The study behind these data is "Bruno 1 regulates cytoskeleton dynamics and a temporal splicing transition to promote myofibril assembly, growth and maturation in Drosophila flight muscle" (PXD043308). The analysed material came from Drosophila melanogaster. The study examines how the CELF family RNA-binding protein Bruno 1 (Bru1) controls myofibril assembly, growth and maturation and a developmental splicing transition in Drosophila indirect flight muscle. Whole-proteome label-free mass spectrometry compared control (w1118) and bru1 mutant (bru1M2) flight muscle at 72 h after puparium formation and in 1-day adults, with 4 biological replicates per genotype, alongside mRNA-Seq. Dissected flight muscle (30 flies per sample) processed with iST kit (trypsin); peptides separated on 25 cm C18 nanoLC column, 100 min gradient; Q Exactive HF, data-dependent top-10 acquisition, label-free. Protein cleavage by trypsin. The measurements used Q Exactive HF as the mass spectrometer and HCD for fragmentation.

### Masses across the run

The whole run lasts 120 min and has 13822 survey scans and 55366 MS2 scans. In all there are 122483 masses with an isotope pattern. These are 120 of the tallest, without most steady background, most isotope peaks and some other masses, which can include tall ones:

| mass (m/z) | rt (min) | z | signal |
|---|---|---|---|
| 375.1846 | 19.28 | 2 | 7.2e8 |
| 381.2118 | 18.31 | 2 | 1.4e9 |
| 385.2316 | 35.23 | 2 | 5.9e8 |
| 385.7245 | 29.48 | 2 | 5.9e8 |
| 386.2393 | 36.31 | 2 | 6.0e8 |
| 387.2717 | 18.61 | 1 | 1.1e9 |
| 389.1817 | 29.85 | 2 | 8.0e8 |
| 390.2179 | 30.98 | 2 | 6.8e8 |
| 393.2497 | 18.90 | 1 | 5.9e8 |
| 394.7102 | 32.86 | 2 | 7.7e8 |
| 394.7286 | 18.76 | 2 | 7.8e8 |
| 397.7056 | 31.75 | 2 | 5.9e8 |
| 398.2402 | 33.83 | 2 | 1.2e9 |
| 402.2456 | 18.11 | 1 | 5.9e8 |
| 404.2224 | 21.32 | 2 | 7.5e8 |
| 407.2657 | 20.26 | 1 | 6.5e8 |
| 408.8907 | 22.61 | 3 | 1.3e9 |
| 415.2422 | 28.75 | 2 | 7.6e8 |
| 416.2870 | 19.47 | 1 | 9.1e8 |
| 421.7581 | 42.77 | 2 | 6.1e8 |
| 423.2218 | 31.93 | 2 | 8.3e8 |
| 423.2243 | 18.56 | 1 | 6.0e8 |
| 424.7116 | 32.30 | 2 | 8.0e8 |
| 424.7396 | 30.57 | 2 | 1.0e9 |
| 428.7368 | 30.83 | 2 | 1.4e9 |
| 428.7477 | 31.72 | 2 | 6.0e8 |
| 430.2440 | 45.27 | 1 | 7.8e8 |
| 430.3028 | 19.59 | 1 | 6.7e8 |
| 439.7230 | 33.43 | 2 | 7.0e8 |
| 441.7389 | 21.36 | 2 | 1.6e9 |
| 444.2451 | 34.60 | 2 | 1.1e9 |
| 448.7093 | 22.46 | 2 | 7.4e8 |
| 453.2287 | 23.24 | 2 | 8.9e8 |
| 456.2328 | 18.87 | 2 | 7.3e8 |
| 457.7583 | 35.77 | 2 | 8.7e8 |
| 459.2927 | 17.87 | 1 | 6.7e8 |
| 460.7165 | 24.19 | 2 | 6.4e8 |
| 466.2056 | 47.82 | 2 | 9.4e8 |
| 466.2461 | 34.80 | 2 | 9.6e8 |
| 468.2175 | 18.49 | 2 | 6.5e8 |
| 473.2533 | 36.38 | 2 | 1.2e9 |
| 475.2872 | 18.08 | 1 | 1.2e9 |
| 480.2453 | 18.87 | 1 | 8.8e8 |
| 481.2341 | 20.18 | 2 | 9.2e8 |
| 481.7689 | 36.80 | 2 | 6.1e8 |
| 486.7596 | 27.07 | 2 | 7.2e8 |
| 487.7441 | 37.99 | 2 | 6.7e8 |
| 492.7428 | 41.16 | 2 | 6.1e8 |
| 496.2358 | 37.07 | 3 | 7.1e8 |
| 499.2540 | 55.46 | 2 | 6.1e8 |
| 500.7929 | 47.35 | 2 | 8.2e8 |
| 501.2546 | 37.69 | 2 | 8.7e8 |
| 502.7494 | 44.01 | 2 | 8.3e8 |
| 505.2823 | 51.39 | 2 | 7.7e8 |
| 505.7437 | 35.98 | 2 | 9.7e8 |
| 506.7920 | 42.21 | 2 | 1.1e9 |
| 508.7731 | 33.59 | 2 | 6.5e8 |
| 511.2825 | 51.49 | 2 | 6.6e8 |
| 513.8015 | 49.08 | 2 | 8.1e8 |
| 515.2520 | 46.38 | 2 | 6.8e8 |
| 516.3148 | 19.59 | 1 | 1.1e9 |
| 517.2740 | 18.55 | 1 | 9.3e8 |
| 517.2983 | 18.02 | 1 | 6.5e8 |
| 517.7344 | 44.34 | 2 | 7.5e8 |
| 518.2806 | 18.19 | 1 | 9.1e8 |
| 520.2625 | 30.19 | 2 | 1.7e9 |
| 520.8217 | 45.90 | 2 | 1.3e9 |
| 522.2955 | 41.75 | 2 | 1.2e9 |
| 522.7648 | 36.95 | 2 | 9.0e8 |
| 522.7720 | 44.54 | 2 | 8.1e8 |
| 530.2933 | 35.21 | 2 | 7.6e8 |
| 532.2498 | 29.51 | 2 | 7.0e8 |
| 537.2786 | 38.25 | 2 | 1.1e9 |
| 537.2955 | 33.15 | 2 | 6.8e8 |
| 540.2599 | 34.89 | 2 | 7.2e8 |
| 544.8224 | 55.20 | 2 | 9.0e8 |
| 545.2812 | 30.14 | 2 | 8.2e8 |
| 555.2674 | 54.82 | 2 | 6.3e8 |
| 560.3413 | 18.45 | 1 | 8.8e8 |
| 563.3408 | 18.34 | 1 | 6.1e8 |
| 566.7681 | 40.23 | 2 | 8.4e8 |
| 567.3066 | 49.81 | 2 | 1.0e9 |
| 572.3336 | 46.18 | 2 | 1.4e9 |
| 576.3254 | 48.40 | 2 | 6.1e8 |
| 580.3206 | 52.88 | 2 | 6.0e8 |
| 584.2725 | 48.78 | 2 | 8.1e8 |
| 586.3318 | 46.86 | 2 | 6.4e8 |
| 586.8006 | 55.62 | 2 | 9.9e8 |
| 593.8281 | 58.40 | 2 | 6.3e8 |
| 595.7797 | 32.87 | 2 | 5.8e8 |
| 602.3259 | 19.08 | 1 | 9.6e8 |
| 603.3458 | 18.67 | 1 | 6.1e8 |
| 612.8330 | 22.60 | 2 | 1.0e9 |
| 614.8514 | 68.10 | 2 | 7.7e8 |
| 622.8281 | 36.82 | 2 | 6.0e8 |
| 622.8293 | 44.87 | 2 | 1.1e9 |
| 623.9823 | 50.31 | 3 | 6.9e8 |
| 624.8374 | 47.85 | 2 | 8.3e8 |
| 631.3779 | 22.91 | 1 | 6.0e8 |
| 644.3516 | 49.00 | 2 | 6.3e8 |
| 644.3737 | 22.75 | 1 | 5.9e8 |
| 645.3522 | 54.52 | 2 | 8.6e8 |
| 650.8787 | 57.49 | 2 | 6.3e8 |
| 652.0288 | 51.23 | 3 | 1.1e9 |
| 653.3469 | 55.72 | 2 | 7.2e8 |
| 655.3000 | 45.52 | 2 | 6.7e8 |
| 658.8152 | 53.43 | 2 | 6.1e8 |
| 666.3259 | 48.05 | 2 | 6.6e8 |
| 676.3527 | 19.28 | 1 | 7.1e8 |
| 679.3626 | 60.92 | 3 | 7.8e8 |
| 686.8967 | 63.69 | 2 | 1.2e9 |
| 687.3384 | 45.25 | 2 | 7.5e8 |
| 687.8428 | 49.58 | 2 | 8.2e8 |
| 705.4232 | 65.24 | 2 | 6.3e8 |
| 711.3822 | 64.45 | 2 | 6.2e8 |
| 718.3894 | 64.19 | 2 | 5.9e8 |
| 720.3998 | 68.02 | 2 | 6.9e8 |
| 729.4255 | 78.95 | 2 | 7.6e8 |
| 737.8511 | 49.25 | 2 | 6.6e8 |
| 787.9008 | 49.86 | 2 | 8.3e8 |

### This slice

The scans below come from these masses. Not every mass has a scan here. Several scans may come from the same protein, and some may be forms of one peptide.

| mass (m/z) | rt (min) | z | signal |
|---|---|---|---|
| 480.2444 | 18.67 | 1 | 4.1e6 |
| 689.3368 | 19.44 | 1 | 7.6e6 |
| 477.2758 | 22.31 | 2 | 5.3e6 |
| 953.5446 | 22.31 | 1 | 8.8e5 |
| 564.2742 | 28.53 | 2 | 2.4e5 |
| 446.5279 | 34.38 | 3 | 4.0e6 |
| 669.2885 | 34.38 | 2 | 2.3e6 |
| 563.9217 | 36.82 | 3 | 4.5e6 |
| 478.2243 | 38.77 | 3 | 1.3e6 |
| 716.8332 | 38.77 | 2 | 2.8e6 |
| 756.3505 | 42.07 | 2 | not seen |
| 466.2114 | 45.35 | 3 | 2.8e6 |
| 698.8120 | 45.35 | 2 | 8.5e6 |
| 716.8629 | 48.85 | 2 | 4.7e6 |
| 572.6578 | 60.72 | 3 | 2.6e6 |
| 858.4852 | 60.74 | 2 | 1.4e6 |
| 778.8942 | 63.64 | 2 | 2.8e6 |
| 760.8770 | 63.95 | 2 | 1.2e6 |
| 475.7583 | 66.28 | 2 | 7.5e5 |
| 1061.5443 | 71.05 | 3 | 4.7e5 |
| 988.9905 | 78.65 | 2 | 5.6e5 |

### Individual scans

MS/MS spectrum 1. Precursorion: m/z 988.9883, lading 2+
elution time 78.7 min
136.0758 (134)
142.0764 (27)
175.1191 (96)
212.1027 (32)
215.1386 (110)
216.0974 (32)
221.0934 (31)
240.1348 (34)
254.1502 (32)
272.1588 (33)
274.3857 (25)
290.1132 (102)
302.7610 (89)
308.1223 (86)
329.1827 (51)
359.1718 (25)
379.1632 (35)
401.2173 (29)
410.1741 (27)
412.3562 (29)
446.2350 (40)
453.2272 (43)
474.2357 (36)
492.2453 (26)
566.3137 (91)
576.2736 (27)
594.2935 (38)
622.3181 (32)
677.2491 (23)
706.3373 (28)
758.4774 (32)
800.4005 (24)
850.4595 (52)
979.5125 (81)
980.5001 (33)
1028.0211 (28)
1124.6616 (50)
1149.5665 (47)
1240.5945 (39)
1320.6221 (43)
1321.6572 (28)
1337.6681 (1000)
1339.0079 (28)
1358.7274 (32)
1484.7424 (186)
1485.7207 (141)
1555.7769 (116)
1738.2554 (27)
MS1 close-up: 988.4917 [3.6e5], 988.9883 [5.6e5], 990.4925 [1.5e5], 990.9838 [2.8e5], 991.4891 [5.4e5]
Top candidate: YGSLAFPNFEQGVLFMR at M+1, probability 99%
From: Alkylglycerone-phosphate synthase (Agps, Q9V778)
Ions assigned: y11 1337.6681; y12 1484.7424; imm(Y) 136.0758; y13 1555.7769; b3-H2O 290.1132; y1 175.1191; y4 566.3137; b3 308.1223; y8 979.5125; y7 850.4595; int GSLA 329.1827; y3 453.2272; b5-H2O 474.2357; int SLA 272.1588; int SLA-H2O 254.1502; int PN 212.1027; b2 221.0934; b5 492.2453; int FPN 359.1718

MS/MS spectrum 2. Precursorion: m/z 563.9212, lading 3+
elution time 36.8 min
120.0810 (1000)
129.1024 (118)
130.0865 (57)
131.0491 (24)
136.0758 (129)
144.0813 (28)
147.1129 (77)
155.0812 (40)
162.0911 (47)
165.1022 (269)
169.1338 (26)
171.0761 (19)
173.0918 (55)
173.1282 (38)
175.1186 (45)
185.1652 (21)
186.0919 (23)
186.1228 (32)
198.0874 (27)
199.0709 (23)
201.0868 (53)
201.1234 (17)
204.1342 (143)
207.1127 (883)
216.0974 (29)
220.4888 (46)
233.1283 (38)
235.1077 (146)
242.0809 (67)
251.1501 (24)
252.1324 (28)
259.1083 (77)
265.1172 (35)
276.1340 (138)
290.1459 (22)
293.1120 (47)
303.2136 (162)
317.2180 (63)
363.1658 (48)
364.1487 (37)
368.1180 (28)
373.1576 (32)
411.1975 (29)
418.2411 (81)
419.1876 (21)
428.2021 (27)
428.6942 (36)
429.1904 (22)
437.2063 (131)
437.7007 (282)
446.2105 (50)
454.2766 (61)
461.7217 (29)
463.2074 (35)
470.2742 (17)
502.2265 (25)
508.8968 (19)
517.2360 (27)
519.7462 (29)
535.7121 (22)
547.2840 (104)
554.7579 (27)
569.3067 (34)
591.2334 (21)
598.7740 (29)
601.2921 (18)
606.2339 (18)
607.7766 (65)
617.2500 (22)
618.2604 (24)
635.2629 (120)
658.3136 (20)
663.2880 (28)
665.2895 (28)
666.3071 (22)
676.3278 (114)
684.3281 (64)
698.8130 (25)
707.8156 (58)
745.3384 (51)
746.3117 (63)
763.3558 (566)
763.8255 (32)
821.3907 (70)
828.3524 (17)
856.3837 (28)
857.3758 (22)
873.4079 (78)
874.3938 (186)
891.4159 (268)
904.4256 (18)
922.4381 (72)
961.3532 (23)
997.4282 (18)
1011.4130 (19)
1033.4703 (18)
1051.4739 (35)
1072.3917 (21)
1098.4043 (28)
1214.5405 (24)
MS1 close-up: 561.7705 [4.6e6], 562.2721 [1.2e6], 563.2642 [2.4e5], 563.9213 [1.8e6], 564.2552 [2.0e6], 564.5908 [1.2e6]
Top candidate: FQAEYETHDDHLGK, probability 99%
From: GH15472p (Slc25A46a, Q9VXK8)
Ions assigned: imm(F) 120.0810; y2 204.1342; b2 276.1340; imm(Y) 136.0758; y1-H2O 129.1024; b2-NH3 259.1083; y1 147.1129; y8 922.4381; y7 821.3907; y10²⁺ 607.7766; y6 684.3281; y3 317.2180; y4 454.2766; y12²⁺ 707.8156; y1-NH3 130.0865; int AEY 364.1487; y9 1051.4739; y5 569.3067; y2-H2O 186.1228; y8²⁺ 461.7217; y10-H2O²⁺ 598.7740; y7²⁺ 411.1975; int HDD 368.1180; y11-H2O²⁺ 663.2880; y9-H2O²⁺ 517.2360; y12-H2O²⁺ 698.8130; y10 1214.5405; y8-H2O 904.4256; y9-H2O 1033.4703

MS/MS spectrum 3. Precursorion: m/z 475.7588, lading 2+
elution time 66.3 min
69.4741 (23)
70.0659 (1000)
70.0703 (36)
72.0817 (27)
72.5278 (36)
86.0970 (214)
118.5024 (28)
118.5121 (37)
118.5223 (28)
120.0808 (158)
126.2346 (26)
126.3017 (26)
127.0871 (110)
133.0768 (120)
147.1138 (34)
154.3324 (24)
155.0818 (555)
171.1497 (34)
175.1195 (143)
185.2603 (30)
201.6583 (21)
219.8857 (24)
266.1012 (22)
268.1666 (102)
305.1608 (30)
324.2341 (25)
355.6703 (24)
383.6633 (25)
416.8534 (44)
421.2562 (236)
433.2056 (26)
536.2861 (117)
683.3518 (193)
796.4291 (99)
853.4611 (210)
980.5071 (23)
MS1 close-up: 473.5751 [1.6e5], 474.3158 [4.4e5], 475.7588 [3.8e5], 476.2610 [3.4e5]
Top candidate: PGLFDVFR, probability 99%
From: GH15472p (Slc25A46a, Q9VXK8)
Ions assigned: imm(P) 70.0659; b2 155.0818; y3 421.2562; imm(L/I) 86.0970; y7 853.4611; y5 683.3518; imm(F) 120.0808; y1 175.1195; y4 536.2861; a2 127.0871; b3 268.1666; y6 796.4291; y2-NH3 305.1608; imm(V) 72.0817

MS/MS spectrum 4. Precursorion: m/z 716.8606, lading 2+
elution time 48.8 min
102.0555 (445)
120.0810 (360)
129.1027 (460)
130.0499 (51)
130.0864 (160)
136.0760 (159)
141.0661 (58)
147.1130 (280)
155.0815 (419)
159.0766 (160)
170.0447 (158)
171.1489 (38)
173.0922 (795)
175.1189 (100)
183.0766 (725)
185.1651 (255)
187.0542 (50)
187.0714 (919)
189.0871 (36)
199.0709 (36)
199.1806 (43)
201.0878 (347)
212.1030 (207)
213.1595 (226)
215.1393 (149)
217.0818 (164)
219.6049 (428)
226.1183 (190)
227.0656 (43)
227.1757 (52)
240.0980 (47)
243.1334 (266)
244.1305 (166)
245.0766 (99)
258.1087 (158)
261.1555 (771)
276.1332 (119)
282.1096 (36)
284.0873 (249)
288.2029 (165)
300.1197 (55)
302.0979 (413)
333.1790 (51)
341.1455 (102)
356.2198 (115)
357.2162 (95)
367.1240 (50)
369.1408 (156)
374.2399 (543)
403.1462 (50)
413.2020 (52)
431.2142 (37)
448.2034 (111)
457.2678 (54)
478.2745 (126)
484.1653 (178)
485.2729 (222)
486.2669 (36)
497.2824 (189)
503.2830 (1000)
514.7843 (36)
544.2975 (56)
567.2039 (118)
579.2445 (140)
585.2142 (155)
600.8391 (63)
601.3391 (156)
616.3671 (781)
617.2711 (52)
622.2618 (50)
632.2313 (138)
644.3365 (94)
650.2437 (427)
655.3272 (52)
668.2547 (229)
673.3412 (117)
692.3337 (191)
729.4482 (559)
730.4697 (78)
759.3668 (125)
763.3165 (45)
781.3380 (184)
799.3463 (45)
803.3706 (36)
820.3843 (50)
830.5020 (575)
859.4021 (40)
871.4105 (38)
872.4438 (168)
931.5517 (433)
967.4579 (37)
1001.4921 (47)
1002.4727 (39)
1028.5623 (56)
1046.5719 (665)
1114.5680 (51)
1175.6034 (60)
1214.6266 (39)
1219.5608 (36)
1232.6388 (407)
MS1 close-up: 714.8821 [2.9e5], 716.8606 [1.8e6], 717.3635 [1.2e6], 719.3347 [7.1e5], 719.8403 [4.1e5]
Top candidate: EAGEDTTLIELNK, probability 99%
From: Endoplasmic reticulum transmembrane protein (Dmel\CG13887, Q9W0M4)
Ions assigned: y4 503.2830; int GE 187.0714; a2 173.0922; y5 616.3671; y2 261.1555; b2-H2O 183.0766; y9 1046.5719; y7 830.5020; y6 729.4482; y3 374.2399; y1-H2O 129.1027; a1 102.0555; y8 931.5517; int GED 302.0979; y11 1232.6388; b2 201.0878; y1 147.1130; int IE 243.1334; int GED-H2O 284.0873; y4-H2O 485.2729; b5-H2O 484.1653; y2-NH3 244.1305; int DT 217.0818; int GE-CO 159.0766; y1-NH3 130.0864; b3 258.1087; b4-H2O 369.1408; b6-H2O 585.2142; int TL 215.1393; y6-H2O²⁺ 356.2198; int ED 245.0766; y3-NH3 357.2162; y10 1175.6034; y9-H2O 1028.5623; y8-H2O²⁺ 457.2678; int LI 227.1757; int GEDT 403.1462; b3-H2O 240.0980; b8-H2O 799.3463; int LI-CO 199.1806; int ED-H2O 227.0656; y11-H2O 1214.6266; int DTTL 431.2142; int DT-H2O 199.0709; int DT-CO 189.0871; y9-H2O²⁺ 514.7843

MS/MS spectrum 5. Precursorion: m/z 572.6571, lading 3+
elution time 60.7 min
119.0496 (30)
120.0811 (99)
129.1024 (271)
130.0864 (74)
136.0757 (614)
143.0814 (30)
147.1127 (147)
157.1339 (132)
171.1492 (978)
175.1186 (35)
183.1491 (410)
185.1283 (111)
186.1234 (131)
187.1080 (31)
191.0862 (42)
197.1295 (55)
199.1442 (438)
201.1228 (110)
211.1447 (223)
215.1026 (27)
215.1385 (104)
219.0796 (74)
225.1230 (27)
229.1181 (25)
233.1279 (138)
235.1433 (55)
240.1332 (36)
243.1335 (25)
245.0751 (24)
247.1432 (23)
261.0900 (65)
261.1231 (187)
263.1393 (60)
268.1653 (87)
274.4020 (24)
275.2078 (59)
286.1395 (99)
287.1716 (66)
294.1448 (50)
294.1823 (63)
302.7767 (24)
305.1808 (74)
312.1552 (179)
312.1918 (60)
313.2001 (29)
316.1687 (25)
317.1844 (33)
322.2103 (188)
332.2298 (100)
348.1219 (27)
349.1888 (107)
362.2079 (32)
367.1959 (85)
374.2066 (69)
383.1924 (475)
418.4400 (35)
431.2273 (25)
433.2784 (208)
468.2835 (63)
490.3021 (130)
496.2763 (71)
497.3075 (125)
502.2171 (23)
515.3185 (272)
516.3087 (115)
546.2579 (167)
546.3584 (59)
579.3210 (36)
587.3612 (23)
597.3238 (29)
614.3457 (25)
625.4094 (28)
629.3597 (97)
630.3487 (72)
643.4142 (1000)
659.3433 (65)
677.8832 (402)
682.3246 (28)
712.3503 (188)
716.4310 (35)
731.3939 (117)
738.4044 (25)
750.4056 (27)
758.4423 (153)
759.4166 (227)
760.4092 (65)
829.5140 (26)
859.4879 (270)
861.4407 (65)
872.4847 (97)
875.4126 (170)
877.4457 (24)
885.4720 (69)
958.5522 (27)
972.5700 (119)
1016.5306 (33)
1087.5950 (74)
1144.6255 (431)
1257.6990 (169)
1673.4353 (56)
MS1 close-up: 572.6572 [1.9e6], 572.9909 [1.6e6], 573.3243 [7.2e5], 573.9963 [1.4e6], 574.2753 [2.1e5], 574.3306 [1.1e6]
Top candidate: VVYPLGDITDPLTGKK, probability 99%
From: GEO07594p1 (mRpS17, Q9W199)
Ions assigned: y6 643.4142; a2 171.1492; imm(Y) 136.0757; int PLGD 383.1924; b2 199.1442; y11 1144.6255; int PL-CO 183.1491; y13²⁺ 677.8832; y1-H2O 129.1024; y8 859.4879; y14²⁺ 759.4166; int PL 211.1447; y4 433.2784; y6²⁺ 322.2103; int YP 261.1231; y12 1257.6990; y7 758.4423; y1 147.1127; int YP-CO 233.1279; int GK 186.1234; int PLTGK 497.3075; y9 972.5700; int DI-CO 201.1228; int IT 215.1385; y3 332.2298; int LGD 286.1395; b6 629.3597; int PLG 268.1653; y10 1087.5950; y1-NH3 130.0864; int PLGDI 496.2763; int YPL 374.2066; int TGK 287.1716; int PLT-H2O 294.1823; int PLT 312.1918; int VY 263.1393; y5 546.3584; y2 275.2078; int IT-H2O 197.1295; int VY-CO 235.1433; b3 362.2079; int PLGDIT 597.3238; y6-H2O 625.4094; y14-H2O²⁺ 750.4056; int DI 229.1181; int YPLG 431.2273

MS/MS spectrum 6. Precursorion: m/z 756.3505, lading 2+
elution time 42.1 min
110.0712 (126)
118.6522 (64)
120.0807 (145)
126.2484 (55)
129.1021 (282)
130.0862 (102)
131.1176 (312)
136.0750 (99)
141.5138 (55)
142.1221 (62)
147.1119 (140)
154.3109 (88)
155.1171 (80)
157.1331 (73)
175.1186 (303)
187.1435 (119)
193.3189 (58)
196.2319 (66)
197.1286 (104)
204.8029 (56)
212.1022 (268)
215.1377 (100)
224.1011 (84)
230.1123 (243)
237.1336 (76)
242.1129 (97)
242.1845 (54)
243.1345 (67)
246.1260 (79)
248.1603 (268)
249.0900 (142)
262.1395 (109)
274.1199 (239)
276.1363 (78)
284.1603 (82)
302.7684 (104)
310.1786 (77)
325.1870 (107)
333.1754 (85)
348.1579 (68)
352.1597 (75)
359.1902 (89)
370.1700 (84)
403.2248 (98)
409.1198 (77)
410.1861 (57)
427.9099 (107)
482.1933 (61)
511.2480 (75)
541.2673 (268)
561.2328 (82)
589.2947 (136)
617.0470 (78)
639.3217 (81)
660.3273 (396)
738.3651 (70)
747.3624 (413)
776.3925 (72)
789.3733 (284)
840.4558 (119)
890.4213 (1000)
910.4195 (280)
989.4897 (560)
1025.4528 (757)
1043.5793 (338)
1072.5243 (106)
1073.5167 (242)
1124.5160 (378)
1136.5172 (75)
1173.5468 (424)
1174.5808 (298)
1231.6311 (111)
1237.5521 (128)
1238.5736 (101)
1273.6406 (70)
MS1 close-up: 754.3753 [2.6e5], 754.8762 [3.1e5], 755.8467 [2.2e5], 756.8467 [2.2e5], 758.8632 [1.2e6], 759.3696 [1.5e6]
Top candidate: GTTQVDYSAEGIDR, probability 99%
From: Alkylglycerone-phosphate synthase (Agps, Q9V778)
Ions assigned: y9 1025.4528; y7 747.3624; y6 660.3273; y10 1124.5160; y1 175.1186; y8 910.4195; y5 589.2947; imm(Y) 136.0750; y3 403.2248; b3-H2O 242.1129; b4-H2O 370.1700

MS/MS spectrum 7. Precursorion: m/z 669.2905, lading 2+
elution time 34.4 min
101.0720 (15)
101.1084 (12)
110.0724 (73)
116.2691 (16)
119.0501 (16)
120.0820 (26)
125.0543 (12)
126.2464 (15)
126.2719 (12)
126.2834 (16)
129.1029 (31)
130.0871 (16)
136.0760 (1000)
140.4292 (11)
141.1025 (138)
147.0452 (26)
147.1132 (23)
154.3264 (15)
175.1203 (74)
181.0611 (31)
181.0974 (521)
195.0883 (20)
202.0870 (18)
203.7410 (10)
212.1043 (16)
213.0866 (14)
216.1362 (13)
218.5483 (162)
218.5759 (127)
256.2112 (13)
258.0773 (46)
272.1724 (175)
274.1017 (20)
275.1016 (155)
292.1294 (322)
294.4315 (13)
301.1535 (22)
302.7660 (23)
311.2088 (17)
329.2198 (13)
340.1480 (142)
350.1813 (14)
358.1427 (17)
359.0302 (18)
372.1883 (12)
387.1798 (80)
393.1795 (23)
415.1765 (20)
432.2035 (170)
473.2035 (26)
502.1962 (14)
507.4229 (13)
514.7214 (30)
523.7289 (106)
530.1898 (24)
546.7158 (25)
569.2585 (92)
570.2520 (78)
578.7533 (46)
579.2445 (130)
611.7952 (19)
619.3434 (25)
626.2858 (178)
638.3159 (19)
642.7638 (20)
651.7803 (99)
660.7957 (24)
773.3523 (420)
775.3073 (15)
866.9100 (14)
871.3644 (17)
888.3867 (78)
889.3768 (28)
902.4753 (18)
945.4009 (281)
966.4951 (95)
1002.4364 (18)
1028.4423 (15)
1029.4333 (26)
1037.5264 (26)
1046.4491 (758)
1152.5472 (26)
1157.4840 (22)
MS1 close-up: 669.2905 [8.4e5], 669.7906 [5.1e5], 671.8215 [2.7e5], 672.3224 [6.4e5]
Top candidate: YQTGDFGHC[+57.0215]PR, probability 99%
From: Casein kinase II subunit beta (CkIIbeta, P08182)
Ions assigned: imm(Y) 136.0760; y9 1046.4491; y6 773.3523; b2 292.1294; y8 945.4009; y5 626.2858; y2 272.1724; y3 432.2035; b2-NH3 275.1016; y10-NH3²⁺ 579.2445; y9²⁺ 523.7289; y4 569.2585; y6²⁺ 387.1798; y7 888.3867; y1 175.1203; imm(H) 110.0724; y10-H2O²⁺ 578.7533; y9-H2O²⁺ 514.7214; y8²⁺ 473.2035; imm(F) 120.0820; b3 393.1795; y10-NH3 1157.4840; int TGD 274.1017; int GH 195.0883; y3-NH3 415.1765; y9-H2O 1028.4423; imm(Q) 101.0720

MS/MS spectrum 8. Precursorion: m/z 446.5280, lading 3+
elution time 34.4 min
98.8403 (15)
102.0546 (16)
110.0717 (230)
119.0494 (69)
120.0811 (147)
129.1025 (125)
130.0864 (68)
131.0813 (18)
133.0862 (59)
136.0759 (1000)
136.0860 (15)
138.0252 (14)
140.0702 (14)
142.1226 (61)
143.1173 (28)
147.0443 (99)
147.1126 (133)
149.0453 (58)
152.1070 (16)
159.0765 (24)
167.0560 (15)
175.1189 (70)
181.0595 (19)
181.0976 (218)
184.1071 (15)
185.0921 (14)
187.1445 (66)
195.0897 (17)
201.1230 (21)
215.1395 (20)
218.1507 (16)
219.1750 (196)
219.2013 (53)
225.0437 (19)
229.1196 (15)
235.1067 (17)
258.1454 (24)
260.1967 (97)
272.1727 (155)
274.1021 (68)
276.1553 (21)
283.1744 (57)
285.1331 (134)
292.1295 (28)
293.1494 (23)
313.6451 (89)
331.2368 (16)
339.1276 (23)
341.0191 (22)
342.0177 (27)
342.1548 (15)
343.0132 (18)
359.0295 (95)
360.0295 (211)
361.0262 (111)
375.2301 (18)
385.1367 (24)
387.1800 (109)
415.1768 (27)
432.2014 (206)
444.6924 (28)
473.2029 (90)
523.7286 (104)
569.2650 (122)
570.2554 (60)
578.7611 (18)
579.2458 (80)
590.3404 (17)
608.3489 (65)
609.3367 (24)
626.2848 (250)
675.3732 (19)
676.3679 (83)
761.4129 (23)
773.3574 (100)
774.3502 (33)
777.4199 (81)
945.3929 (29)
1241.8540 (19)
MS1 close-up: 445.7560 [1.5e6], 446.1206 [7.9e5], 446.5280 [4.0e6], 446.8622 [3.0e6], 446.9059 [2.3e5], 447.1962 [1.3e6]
The same neutral mass as scan 7, at another charge and at about the same time. Shared peaks include that scan's y3, y4, y5, y6, y6²⁺, y8, y8²⁺ and y9²⁺.
Top candidate: YQTGDFGHC[+57.0215]PR, probability 99%
From: Casein kinase II subunit beta (CkIIbeta, P08182)
Ions assigned: imm(Y) 136.0759; y5 626.2848; imm(H) 110.0717; y3 432.2014; y2 272.1727; imm(F) 120.0811; y4²⁺ 285.1331; y4 569.2650; y6²⁺ 387.1800; y9²⁺ 523.7286; y6 773.3574; y8²⁺ 473.2029; y5²⁺ 313.6451; y10-NH3²⁺ 579.2458; y1 175.1189; int TGD 274.1021; y8 945.3929; y7²⁺ 444.6924; b2 292.1295; y3-NH3 415.1768; int TG 159.0765; int TG-CO 131.0813; int GH 195.0897; int FGH 342.1548

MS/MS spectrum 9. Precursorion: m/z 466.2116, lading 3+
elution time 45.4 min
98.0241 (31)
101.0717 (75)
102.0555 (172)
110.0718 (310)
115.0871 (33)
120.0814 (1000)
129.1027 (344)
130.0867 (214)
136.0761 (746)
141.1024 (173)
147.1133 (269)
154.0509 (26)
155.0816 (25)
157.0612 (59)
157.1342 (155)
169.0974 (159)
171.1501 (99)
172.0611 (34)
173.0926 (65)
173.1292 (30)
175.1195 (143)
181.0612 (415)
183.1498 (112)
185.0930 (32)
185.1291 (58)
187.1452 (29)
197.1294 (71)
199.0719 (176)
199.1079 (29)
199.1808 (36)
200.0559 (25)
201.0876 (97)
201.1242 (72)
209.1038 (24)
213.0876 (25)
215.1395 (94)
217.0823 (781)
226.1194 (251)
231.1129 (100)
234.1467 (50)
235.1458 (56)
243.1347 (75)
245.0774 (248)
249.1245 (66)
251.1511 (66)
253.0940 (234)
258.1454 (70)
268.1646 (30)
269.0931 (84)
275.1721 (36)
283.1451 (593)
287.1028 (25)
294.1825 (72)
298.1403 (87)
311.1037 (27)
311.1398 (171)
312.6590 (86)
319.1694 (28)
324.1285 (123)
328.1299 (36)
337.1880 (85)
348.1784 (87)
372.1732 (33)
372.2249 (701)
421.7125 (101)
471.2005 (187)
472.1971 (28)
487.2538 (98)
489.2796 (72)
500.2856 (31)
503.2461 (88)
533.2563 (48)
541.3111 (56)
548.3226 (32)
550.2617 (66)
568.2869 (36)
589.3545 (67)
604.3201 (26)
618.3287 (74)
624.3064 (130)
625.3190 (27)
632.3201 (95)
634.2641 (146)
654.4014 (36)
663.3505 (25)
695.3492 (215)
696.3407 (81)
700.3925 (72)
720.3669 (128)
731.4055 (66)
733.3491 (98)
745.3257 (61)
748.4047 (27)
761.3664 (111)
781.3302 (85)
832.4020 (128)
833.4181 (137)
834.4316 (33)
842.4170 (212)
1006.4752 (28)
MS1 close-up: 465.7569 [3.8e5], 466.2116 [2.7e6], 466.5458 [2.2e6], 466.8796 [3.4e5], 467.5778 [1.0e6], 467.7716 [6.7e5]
Top candidate: DEFYFAHDPQK, probability 99%
From: GEO07594p1 (mRpS17, Q9W199)
Ions assigned: imm(F) 120.0814; a2 217.0823; imm(Y) 136.0761; y3 372.2249; int FY-CO 283.1451; y1-H2O 129.1027; imm(H) 110.0718; y1 147.1133; int PQ 226.1194; b2 245.0774; int HD 253.0940; y6 695.3492; y1-NH3 130.0867; y7 842.4170; int FAHD 471.2005; imm(E) 102.0555; int FY 311.1398; y5 624.3064; int AHD 324.1285; y7²⁺ 421.7125; y4 487.2538; y8²⁺ 503.2461; y6²⁺ 348.1784; y5²⁺ 312.6590; imm(Q) 101.0717; y2-NH3 258.1454; y2 275.1721; int DP-CO 185.0930; int DP 213.0876; int AH 209.1038

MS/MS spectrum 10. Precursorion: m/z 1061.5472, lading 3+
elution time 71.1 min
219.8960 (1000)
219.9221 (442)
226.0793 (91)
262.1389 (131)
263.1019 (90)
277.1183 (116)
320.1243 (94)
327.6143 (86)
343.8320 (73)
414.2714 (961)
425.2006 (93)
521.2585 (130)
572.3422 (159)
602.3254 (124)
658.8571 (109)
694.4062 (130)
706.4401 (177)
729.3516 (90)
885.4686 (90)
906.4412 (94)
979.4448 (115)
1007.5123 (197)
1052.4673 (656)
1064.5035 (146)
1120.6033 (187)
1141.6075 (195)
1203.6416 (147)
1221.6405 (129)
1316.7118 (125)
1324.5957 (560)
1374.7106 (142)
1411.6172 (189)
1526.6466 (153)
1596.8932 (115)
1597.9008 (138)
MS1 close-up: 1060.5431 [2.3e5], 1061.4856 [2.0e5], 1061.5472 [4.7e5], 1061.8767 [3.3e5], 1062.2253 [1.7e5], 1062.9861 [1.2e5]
Top candidate: HILAESVEQLTLTDTSATMLEQAQGTPGLK, probability 60%
From: Arginine-hydroxylase NDUFAF5, mitochondrial (Dmel\CG8067, Q7K1S1), if the peptide is right
Ions assigned: y4 414.2714; b9 1007.5123; y11 1141.6075; b10 1120.6033; y6 572.3422; b11-H2O 1203.6416; y26²⁺ 1374.7106; b11 1221.6405; b12-H2O 1316.7118; b11-H2O²⁺ 602.3254; b12-H2O²⁺ 658.8571

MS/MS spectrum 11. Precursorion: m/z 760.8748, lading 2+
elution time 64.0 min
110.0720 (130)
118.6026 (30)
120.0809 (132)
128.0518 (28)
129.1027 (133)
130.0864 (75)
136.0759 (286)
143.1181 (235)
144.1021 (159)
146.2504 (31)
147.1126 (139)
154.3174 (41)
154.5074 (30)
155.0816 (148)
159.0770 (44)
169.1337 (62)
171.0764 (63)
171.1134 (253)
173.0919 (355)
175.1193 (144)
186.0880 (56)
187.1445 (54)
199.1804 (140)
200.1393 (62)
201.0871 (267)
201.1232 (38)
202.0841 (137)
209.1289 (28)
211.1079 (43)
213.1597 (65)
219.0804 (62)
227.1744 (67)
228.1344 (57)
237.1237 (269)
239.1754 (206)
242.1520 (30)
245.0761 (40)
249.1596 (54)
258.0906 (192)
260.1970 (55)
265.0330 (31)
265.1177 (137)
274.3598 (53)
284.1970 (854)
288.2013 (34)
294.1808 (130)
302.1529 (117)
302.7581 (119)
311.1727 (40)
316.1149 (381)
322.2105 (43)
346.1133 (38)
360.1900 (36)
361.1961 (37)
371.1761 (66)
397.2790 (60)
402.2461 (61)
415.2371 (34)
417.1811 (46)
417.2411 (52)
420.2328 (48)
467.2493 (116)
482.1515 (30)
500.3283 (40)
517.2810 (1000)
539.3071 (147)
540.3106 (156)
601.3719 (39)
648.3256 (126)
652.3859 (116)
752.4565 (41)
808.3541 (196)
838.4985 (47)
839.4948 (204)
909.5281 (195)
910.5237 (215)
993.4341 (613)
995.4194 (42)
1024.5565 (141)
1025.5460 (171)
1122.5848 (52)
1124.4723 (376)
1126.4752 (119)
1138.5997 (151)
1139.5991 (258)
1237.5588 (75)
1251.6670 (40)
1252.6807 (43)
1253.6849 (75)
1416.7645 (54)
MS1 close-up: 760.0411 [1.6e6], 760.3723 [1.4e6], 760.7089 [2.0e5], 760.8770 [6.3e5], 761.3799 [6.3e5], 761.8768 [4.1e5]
Top candidate: GLLLMGQC[+57.0215]MPC[+57.0215]IK, probability 99%
From: GEO07594p1 (mRpS17, Q9W199)
Ions assigned: y4 517.2810; b3 284.1970; y8 993.4341; y9 1124.4723; b2 171.1134; a2 143.1181; y6 808.3541; y1 147.1126; y1-H2O 129.1027; y5 648.3256; int LMG 302.1529; y1-NH3 130.0864; y10 1237.5588; int PC[+57.0215]I 371.1761; b4 397.2790; y2 260.1970; y3 420.2328; int LLMG 415.2371
Probably co-isolated: AEDMSNLTYLNDASVLHNLR (3+, m/z 759.37): y1 175.1193; b2 201.0871; y2 288.2013; b3 316.1149; y3 402.2461; y4 539.3071; y5 652.3859; y8 909.5281; y9 1024.5565; y10 1138.5997

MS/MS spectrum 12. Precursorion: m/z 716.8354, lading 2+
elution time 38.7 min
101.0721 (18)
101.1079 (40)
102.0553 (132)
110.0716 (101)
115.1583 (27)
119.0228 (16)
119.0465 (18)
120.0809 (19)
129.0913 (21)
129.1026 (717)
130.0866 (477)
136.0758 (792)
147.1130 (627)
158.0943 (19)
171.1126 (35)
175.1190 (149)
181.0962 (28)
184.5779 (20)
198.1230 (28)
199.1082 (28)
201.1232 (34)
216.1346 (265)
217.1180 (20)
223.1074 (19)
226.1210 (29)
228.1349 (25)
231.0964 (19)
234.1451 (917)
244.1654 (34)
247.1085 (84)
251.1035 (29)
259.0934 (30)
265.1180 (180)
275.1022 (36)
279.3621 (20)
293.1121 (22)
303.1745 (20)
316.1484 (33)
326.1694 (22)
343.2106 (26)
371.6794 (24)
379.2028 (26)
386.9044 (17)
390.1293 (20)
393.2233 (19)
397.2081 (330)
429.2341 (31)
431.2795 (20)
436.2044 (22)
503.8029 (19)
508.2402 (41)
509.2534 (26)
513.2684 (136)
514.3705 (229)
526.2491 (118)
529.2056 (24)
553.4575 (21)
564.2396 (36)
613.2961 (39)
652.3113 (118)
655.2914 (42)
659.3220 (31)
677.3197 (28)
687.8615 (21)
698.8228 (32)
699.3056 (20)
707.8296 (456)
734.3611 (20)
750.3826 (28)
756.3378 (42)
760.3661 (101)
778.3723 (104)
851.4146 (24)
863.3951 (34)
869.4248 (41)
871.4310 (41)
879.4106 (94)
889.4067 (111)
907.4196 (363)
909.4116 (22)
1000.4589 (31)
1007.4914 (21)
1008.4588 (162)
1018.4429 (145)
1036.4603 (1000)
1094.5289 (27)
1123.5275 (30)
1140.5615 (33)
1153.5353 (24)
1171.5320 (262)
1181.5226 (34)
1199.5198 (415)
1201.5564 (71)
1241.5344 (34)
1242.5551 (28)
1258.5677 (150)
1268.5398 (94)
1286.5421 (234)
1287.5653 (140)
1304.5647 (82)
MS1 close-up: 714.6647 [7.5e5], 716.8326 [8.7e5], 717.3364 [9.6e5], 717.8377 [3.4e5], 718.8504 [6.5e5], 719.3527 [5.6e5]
Top candidate: EYDRLTEEYSK, probability 99%
From: Endoplasmic reticulum transmembrane protein (Dmel\CG13887, Q9W0M4)
Ions assigned: b8 1036.4603; y2 234.1451; imm(Y) 136.0758; y1-H2O 129.1026; y1 147.1130; y1-NH3 130.0866; prec-H2O²⁺ 707.8296; b9 1199.5198; b7 907.4196; y3 397.2081; y2-H2O 216.1346; a9 1171.5320; b10 1286.5421; a2 265.1180; a8 1008.4588; b8-H2O 1018.4429; y8²⁺ 513.2684; a1 102.0553; y4 526.2491; y10²⁺ 652.3113; b7-H2O 889.4067; b6 778.3723; b6-H2O 760.3661; b10-H2O 1268.5398; y5 655.2914; y6 756.3378; y4-H2O 508.2402; y7 869.4248; imm(K) 101.1079; b4 564.2396; b2-H2O 275.1022; b9-H2O 1181.5226; y9 1140.5615; b5-H2O 659.3220; y9-NH3 1123.5275; int EE 259.0934; int YS 251.1035; b5 677.3197; a6 750.3826; y3-H2O 379.2028; y7-H2O 851.4146; b2 293.1121; y2-NH3 217.1180; b3-H2O 390.1293; int TE 231.0964; int YS-CO 223.1074

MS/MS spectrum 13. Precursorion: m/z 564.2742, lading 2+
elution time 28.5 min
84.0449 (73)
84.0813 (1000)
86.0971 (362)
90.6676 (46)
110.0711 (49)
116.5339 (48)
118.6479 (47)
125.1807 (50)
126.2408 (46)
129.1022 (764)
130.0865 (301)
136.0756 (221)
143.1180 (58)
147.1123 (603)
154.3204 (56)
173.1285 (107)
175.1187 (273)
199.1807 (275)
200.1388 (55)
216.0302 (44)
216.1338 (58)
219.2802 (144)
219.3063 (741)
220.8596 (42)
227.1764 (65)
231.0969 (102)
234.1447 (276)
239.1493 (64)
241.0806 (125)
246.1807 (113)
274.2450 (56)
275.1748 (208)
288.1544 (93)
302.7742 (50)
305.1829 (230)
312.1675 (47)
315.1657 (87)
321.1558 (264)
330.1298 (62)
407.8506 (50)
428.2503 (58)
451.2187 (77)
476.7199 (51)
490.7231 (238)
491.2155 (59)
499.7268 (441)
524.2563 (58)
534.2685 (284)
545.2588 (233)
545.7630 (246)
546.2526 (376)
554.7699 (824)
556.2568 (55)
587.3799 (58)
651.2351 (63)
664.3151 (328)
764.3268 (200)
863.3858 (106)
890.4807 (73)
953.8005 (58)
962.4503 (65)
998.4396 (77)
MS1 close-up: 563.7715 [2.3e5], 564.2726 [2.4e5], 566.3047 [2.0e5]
Top candidate: unknown

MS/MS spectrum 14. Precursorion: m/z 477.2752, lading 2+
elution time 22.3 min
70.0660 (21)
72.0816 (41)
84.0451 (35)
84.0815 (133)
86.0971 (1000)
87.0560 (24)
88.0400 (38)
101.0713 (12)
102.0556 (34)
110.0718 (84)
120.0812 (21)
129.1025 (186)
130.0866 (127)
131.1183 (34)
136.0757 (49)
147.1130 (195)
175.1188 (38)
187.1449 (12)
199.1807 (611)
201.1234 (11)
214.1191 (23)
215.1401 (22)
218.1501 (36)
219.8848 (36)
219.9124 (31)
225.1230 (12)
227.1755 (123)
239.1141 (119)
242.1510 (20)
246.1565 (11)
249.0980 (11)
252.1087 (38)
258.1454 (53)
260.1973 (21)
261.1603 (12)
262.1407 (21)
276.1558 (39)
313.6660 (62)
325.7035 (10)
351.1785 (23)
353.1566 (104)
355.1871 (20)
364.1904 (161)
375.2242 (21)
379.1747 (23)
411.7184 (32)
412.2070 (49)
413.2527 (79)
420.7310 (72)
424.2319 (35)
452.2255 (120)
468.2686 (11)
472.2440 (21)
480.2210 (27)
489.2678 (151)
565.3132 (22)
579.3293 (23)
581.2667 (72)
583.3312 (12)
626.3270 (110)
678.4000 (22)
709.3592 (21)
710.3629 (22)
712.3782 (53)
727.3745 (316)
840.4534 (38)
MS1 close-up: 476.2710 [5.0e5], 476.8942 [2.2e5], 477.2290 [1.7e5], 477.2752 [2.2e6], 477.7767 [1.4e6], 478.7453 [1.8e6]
Top candidate: LITHNVEK, probability 99%
From: GEO07594p1 (mRpS17, Q9W199)
Ions assigned: imm(L/I) 86.0971; a2 199.1807; y6 727.3745; y1 147.1130; y1-H2O 129.1025; y6²⁺ 364.1904; y4 489.2678; imm(K-NH3) 84.0815; y1-NH3 130.0866; b2 227.1755; int THNV 452.2255; int TH 239.1141; y5 626.3270; int THN 353.1566; imm(H) 110.0718; y7²⁺ 420.7310; y5²⁺ 313.6660; y2-H2O 258.1454; imm(V) 72.0816; y2 276.1558; int HN 252.1087; y7 840.4534; imm(E-H2O) 84.0451; imm(E) 102.0556; int HNVE 480.2210; imm(N) 87.0560; int HNV 351.1785; b5 579.3293; int NV 214.1191; b6 678.4000; int IT 215.1401; y6-H2O 709.3592; y3 375.2242; y4-NH3 472.2440; y6-H2O²⁺ 355.1871; int IT-CO 187.1449; prec-H2O²⁺ 468.2686

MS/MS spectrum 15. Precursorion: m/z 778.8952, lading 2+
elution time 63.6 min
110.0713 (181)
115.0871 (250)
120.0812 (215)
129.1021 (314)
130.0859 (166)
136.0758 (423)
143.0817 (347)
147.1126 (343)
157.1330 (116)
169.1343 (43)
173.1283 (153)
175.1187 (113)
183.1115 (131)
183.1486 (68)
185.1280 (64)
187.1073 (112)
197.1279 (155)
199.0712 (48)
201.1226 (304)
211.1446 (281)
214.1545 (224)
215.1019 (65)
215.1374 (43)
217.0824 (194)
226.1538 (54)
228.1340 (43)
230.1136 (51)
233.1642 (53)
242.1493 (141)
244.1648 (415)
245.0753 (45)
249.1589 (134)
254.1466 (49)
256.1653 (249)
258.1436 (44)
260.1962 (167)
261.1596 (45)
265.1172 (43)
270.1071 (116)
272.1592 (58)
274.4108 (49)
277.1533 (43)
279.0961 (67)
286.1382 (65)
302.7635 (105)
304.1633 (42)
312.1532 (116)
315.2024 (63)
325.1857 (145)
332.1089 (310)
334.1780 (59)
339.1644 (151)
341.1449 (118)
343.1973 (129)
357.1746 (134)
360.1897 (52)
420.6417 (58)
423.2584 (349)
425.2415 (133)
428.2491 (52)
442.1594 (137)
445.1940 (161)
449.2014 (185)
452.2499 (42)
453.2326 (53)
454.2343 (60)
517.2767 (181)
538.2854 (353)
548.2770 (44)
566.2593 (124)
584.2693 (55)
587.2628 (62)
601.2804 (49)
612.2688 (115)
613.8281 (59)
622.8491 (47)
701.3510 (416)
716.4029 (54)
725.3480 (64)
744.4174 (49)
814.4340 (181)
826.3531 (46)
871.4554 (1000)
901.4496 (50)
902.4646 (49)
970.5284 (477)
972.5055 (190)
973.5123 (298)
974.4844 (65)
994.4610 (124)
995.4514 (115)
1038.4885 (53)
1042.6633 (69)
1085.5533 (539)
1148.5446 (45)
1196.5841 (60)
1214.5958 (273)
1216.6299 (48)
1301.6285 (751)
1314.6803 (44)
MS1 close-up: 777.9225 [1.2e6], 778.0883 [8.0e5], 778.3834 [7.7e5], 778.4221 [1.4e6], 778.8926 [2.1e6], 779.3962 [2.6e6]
Top candidate: AALSEDVGLYDYLK, probability 99%
From: Arginine-hydroxylase NDUFAF5, mitochondrial (Dmel\CG8067, Q7K1S1)
Ions assigned: y7 871.4554; y11 1301.6285; y9 1085.5533; y8 970.5284; imm(Y) 136.0758; y5 701.3510; y4 538.2854; y3 423.2584; b2 143.0817; y1 147.1126; y1-H2O 129.1021; int SED 332.1089; int LS 201.1226; y10 1214.5958; a2 115.0871; b3 256.1653; int SE 217.0824; int GLYD 449.2014; y6 814.4340; y2 260.1962; y1-NH3 130.0859; int LSED 445.1940; int LS-CO 173.1283; b4-H2O 325.1857; int YDY 442.1594; int LY-CO 249.1589; int LS-H2O 183.1115; b4 343.1973; int AL-CO 157.1330; int DV-CO 187.1073; int YD 279.0961; int DV 215.1019; b8-H2O 725.3480; int AL 185.1280; a4 315.2024; b6 587.2628; y10-H2O 1196.5841; b5-H2O 454.2343; int GLY 334.1780; int ALS 272.1592; int SE-H2O 199.0712; int ED 245.0753; int LY 277.1533

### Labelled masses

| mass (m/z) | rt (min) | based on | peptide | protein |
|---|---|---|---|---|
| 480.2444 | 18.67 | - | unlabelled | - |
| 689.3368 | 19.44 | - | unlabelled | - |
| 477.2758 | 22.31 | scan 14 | LITHNVEK | mRpS17 |
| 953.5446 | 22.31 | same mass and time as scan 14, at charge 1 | LITHNVEK | mRpS17 |
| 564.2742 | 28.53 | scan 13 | unlabelled | - |
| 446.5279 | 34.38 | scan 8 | YQTGDFGHC[+57.0215]PR | CkIIbeta |
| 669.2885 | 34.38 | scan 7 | YQTGDFGHC[+57.0215]PR | CkIIbeta |
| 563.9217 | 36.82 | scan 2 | FQAEYETHDDHLGK | Slc25A46a |
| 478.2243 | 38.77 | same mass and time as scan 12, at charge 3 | EYDRLTEEYSK | Endoplasmic reticulum transmembrane protein (Q9W0M4) |
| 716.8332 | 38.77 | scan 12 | EYDRLTEEYSK | Endoplasmic reticulum transmembrane protein (Q9W0M4) |
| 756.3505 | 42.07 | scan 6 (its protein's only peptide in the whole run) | GTTQVDYSAEGIDR | Agps (rests on one peptide) |
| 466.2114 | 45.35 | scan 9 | DEFYFAHDPQK | mRpS17 |
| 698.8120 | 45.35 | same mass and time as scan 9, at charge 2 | DEFYFAHDPQK | mRpS17 |
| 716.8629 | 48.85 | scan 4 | EAGEDTTLIELNK | Endoplasmic reticulum transmembrane protein (Q9W0M4) |
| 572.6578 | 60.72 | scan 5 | VVYPLGDITDPLTGKK | mRpS17 |
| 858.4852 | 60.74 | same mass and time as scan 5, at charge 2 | VVYPLGDITDPLTGKK | mRpS17 |
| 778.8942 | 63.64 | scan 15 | AALSEDVGLYDYLK | Arginine-hydroxylase NDUFAF5, mitochondrial (Q7K1S1) |
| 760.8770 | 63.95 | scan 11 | GLLLMGQC[+57.0215]MPC[+57.0215]IK | mRpS17 |
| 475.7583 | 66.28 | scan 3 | PGLFDVFR | Slc25A46a |
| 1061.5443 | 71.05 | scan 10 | HILAESVEQLTLTDTSATMLEQAQGTPGLK (uncertain) | Arginine-hydroxylase NDUFAF5, mitochondrial (Q7K1S1), if the peptide is right |
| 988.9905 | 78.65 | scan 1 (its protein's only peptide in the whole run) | YGSLAFPNFEQGVLFMR at M+1 | Agps (rests on one peptide) |

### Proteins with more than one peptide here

- Scans 1 and 6: 2 peptides of Alkylglycerone-phosphate synthase (Agps, Q9V778). These scans cover residues 122-135 and 343-359 of its 631 residues.
- Scans 2 and 3: 2 peptides of GH15472p (Slc25A46a, Q9VXK8). These scans cover residues 12-25 and 192-199 of its 421 residues.
- Scans 4 and 12: 2 peptides of Endoplasmic reticulum transmembrane protein (Dmel\CG13887, Q9W0M4). These scans cover residues 159-171 and 203-213 of its 228 residues.
- Scans 5, 9, 11 and 14: 4 peptides of GEO07594p1 (mRpS17, Q9W199). These scans cover residues 5-17, 41-51 and 71-94 of its 155 residues.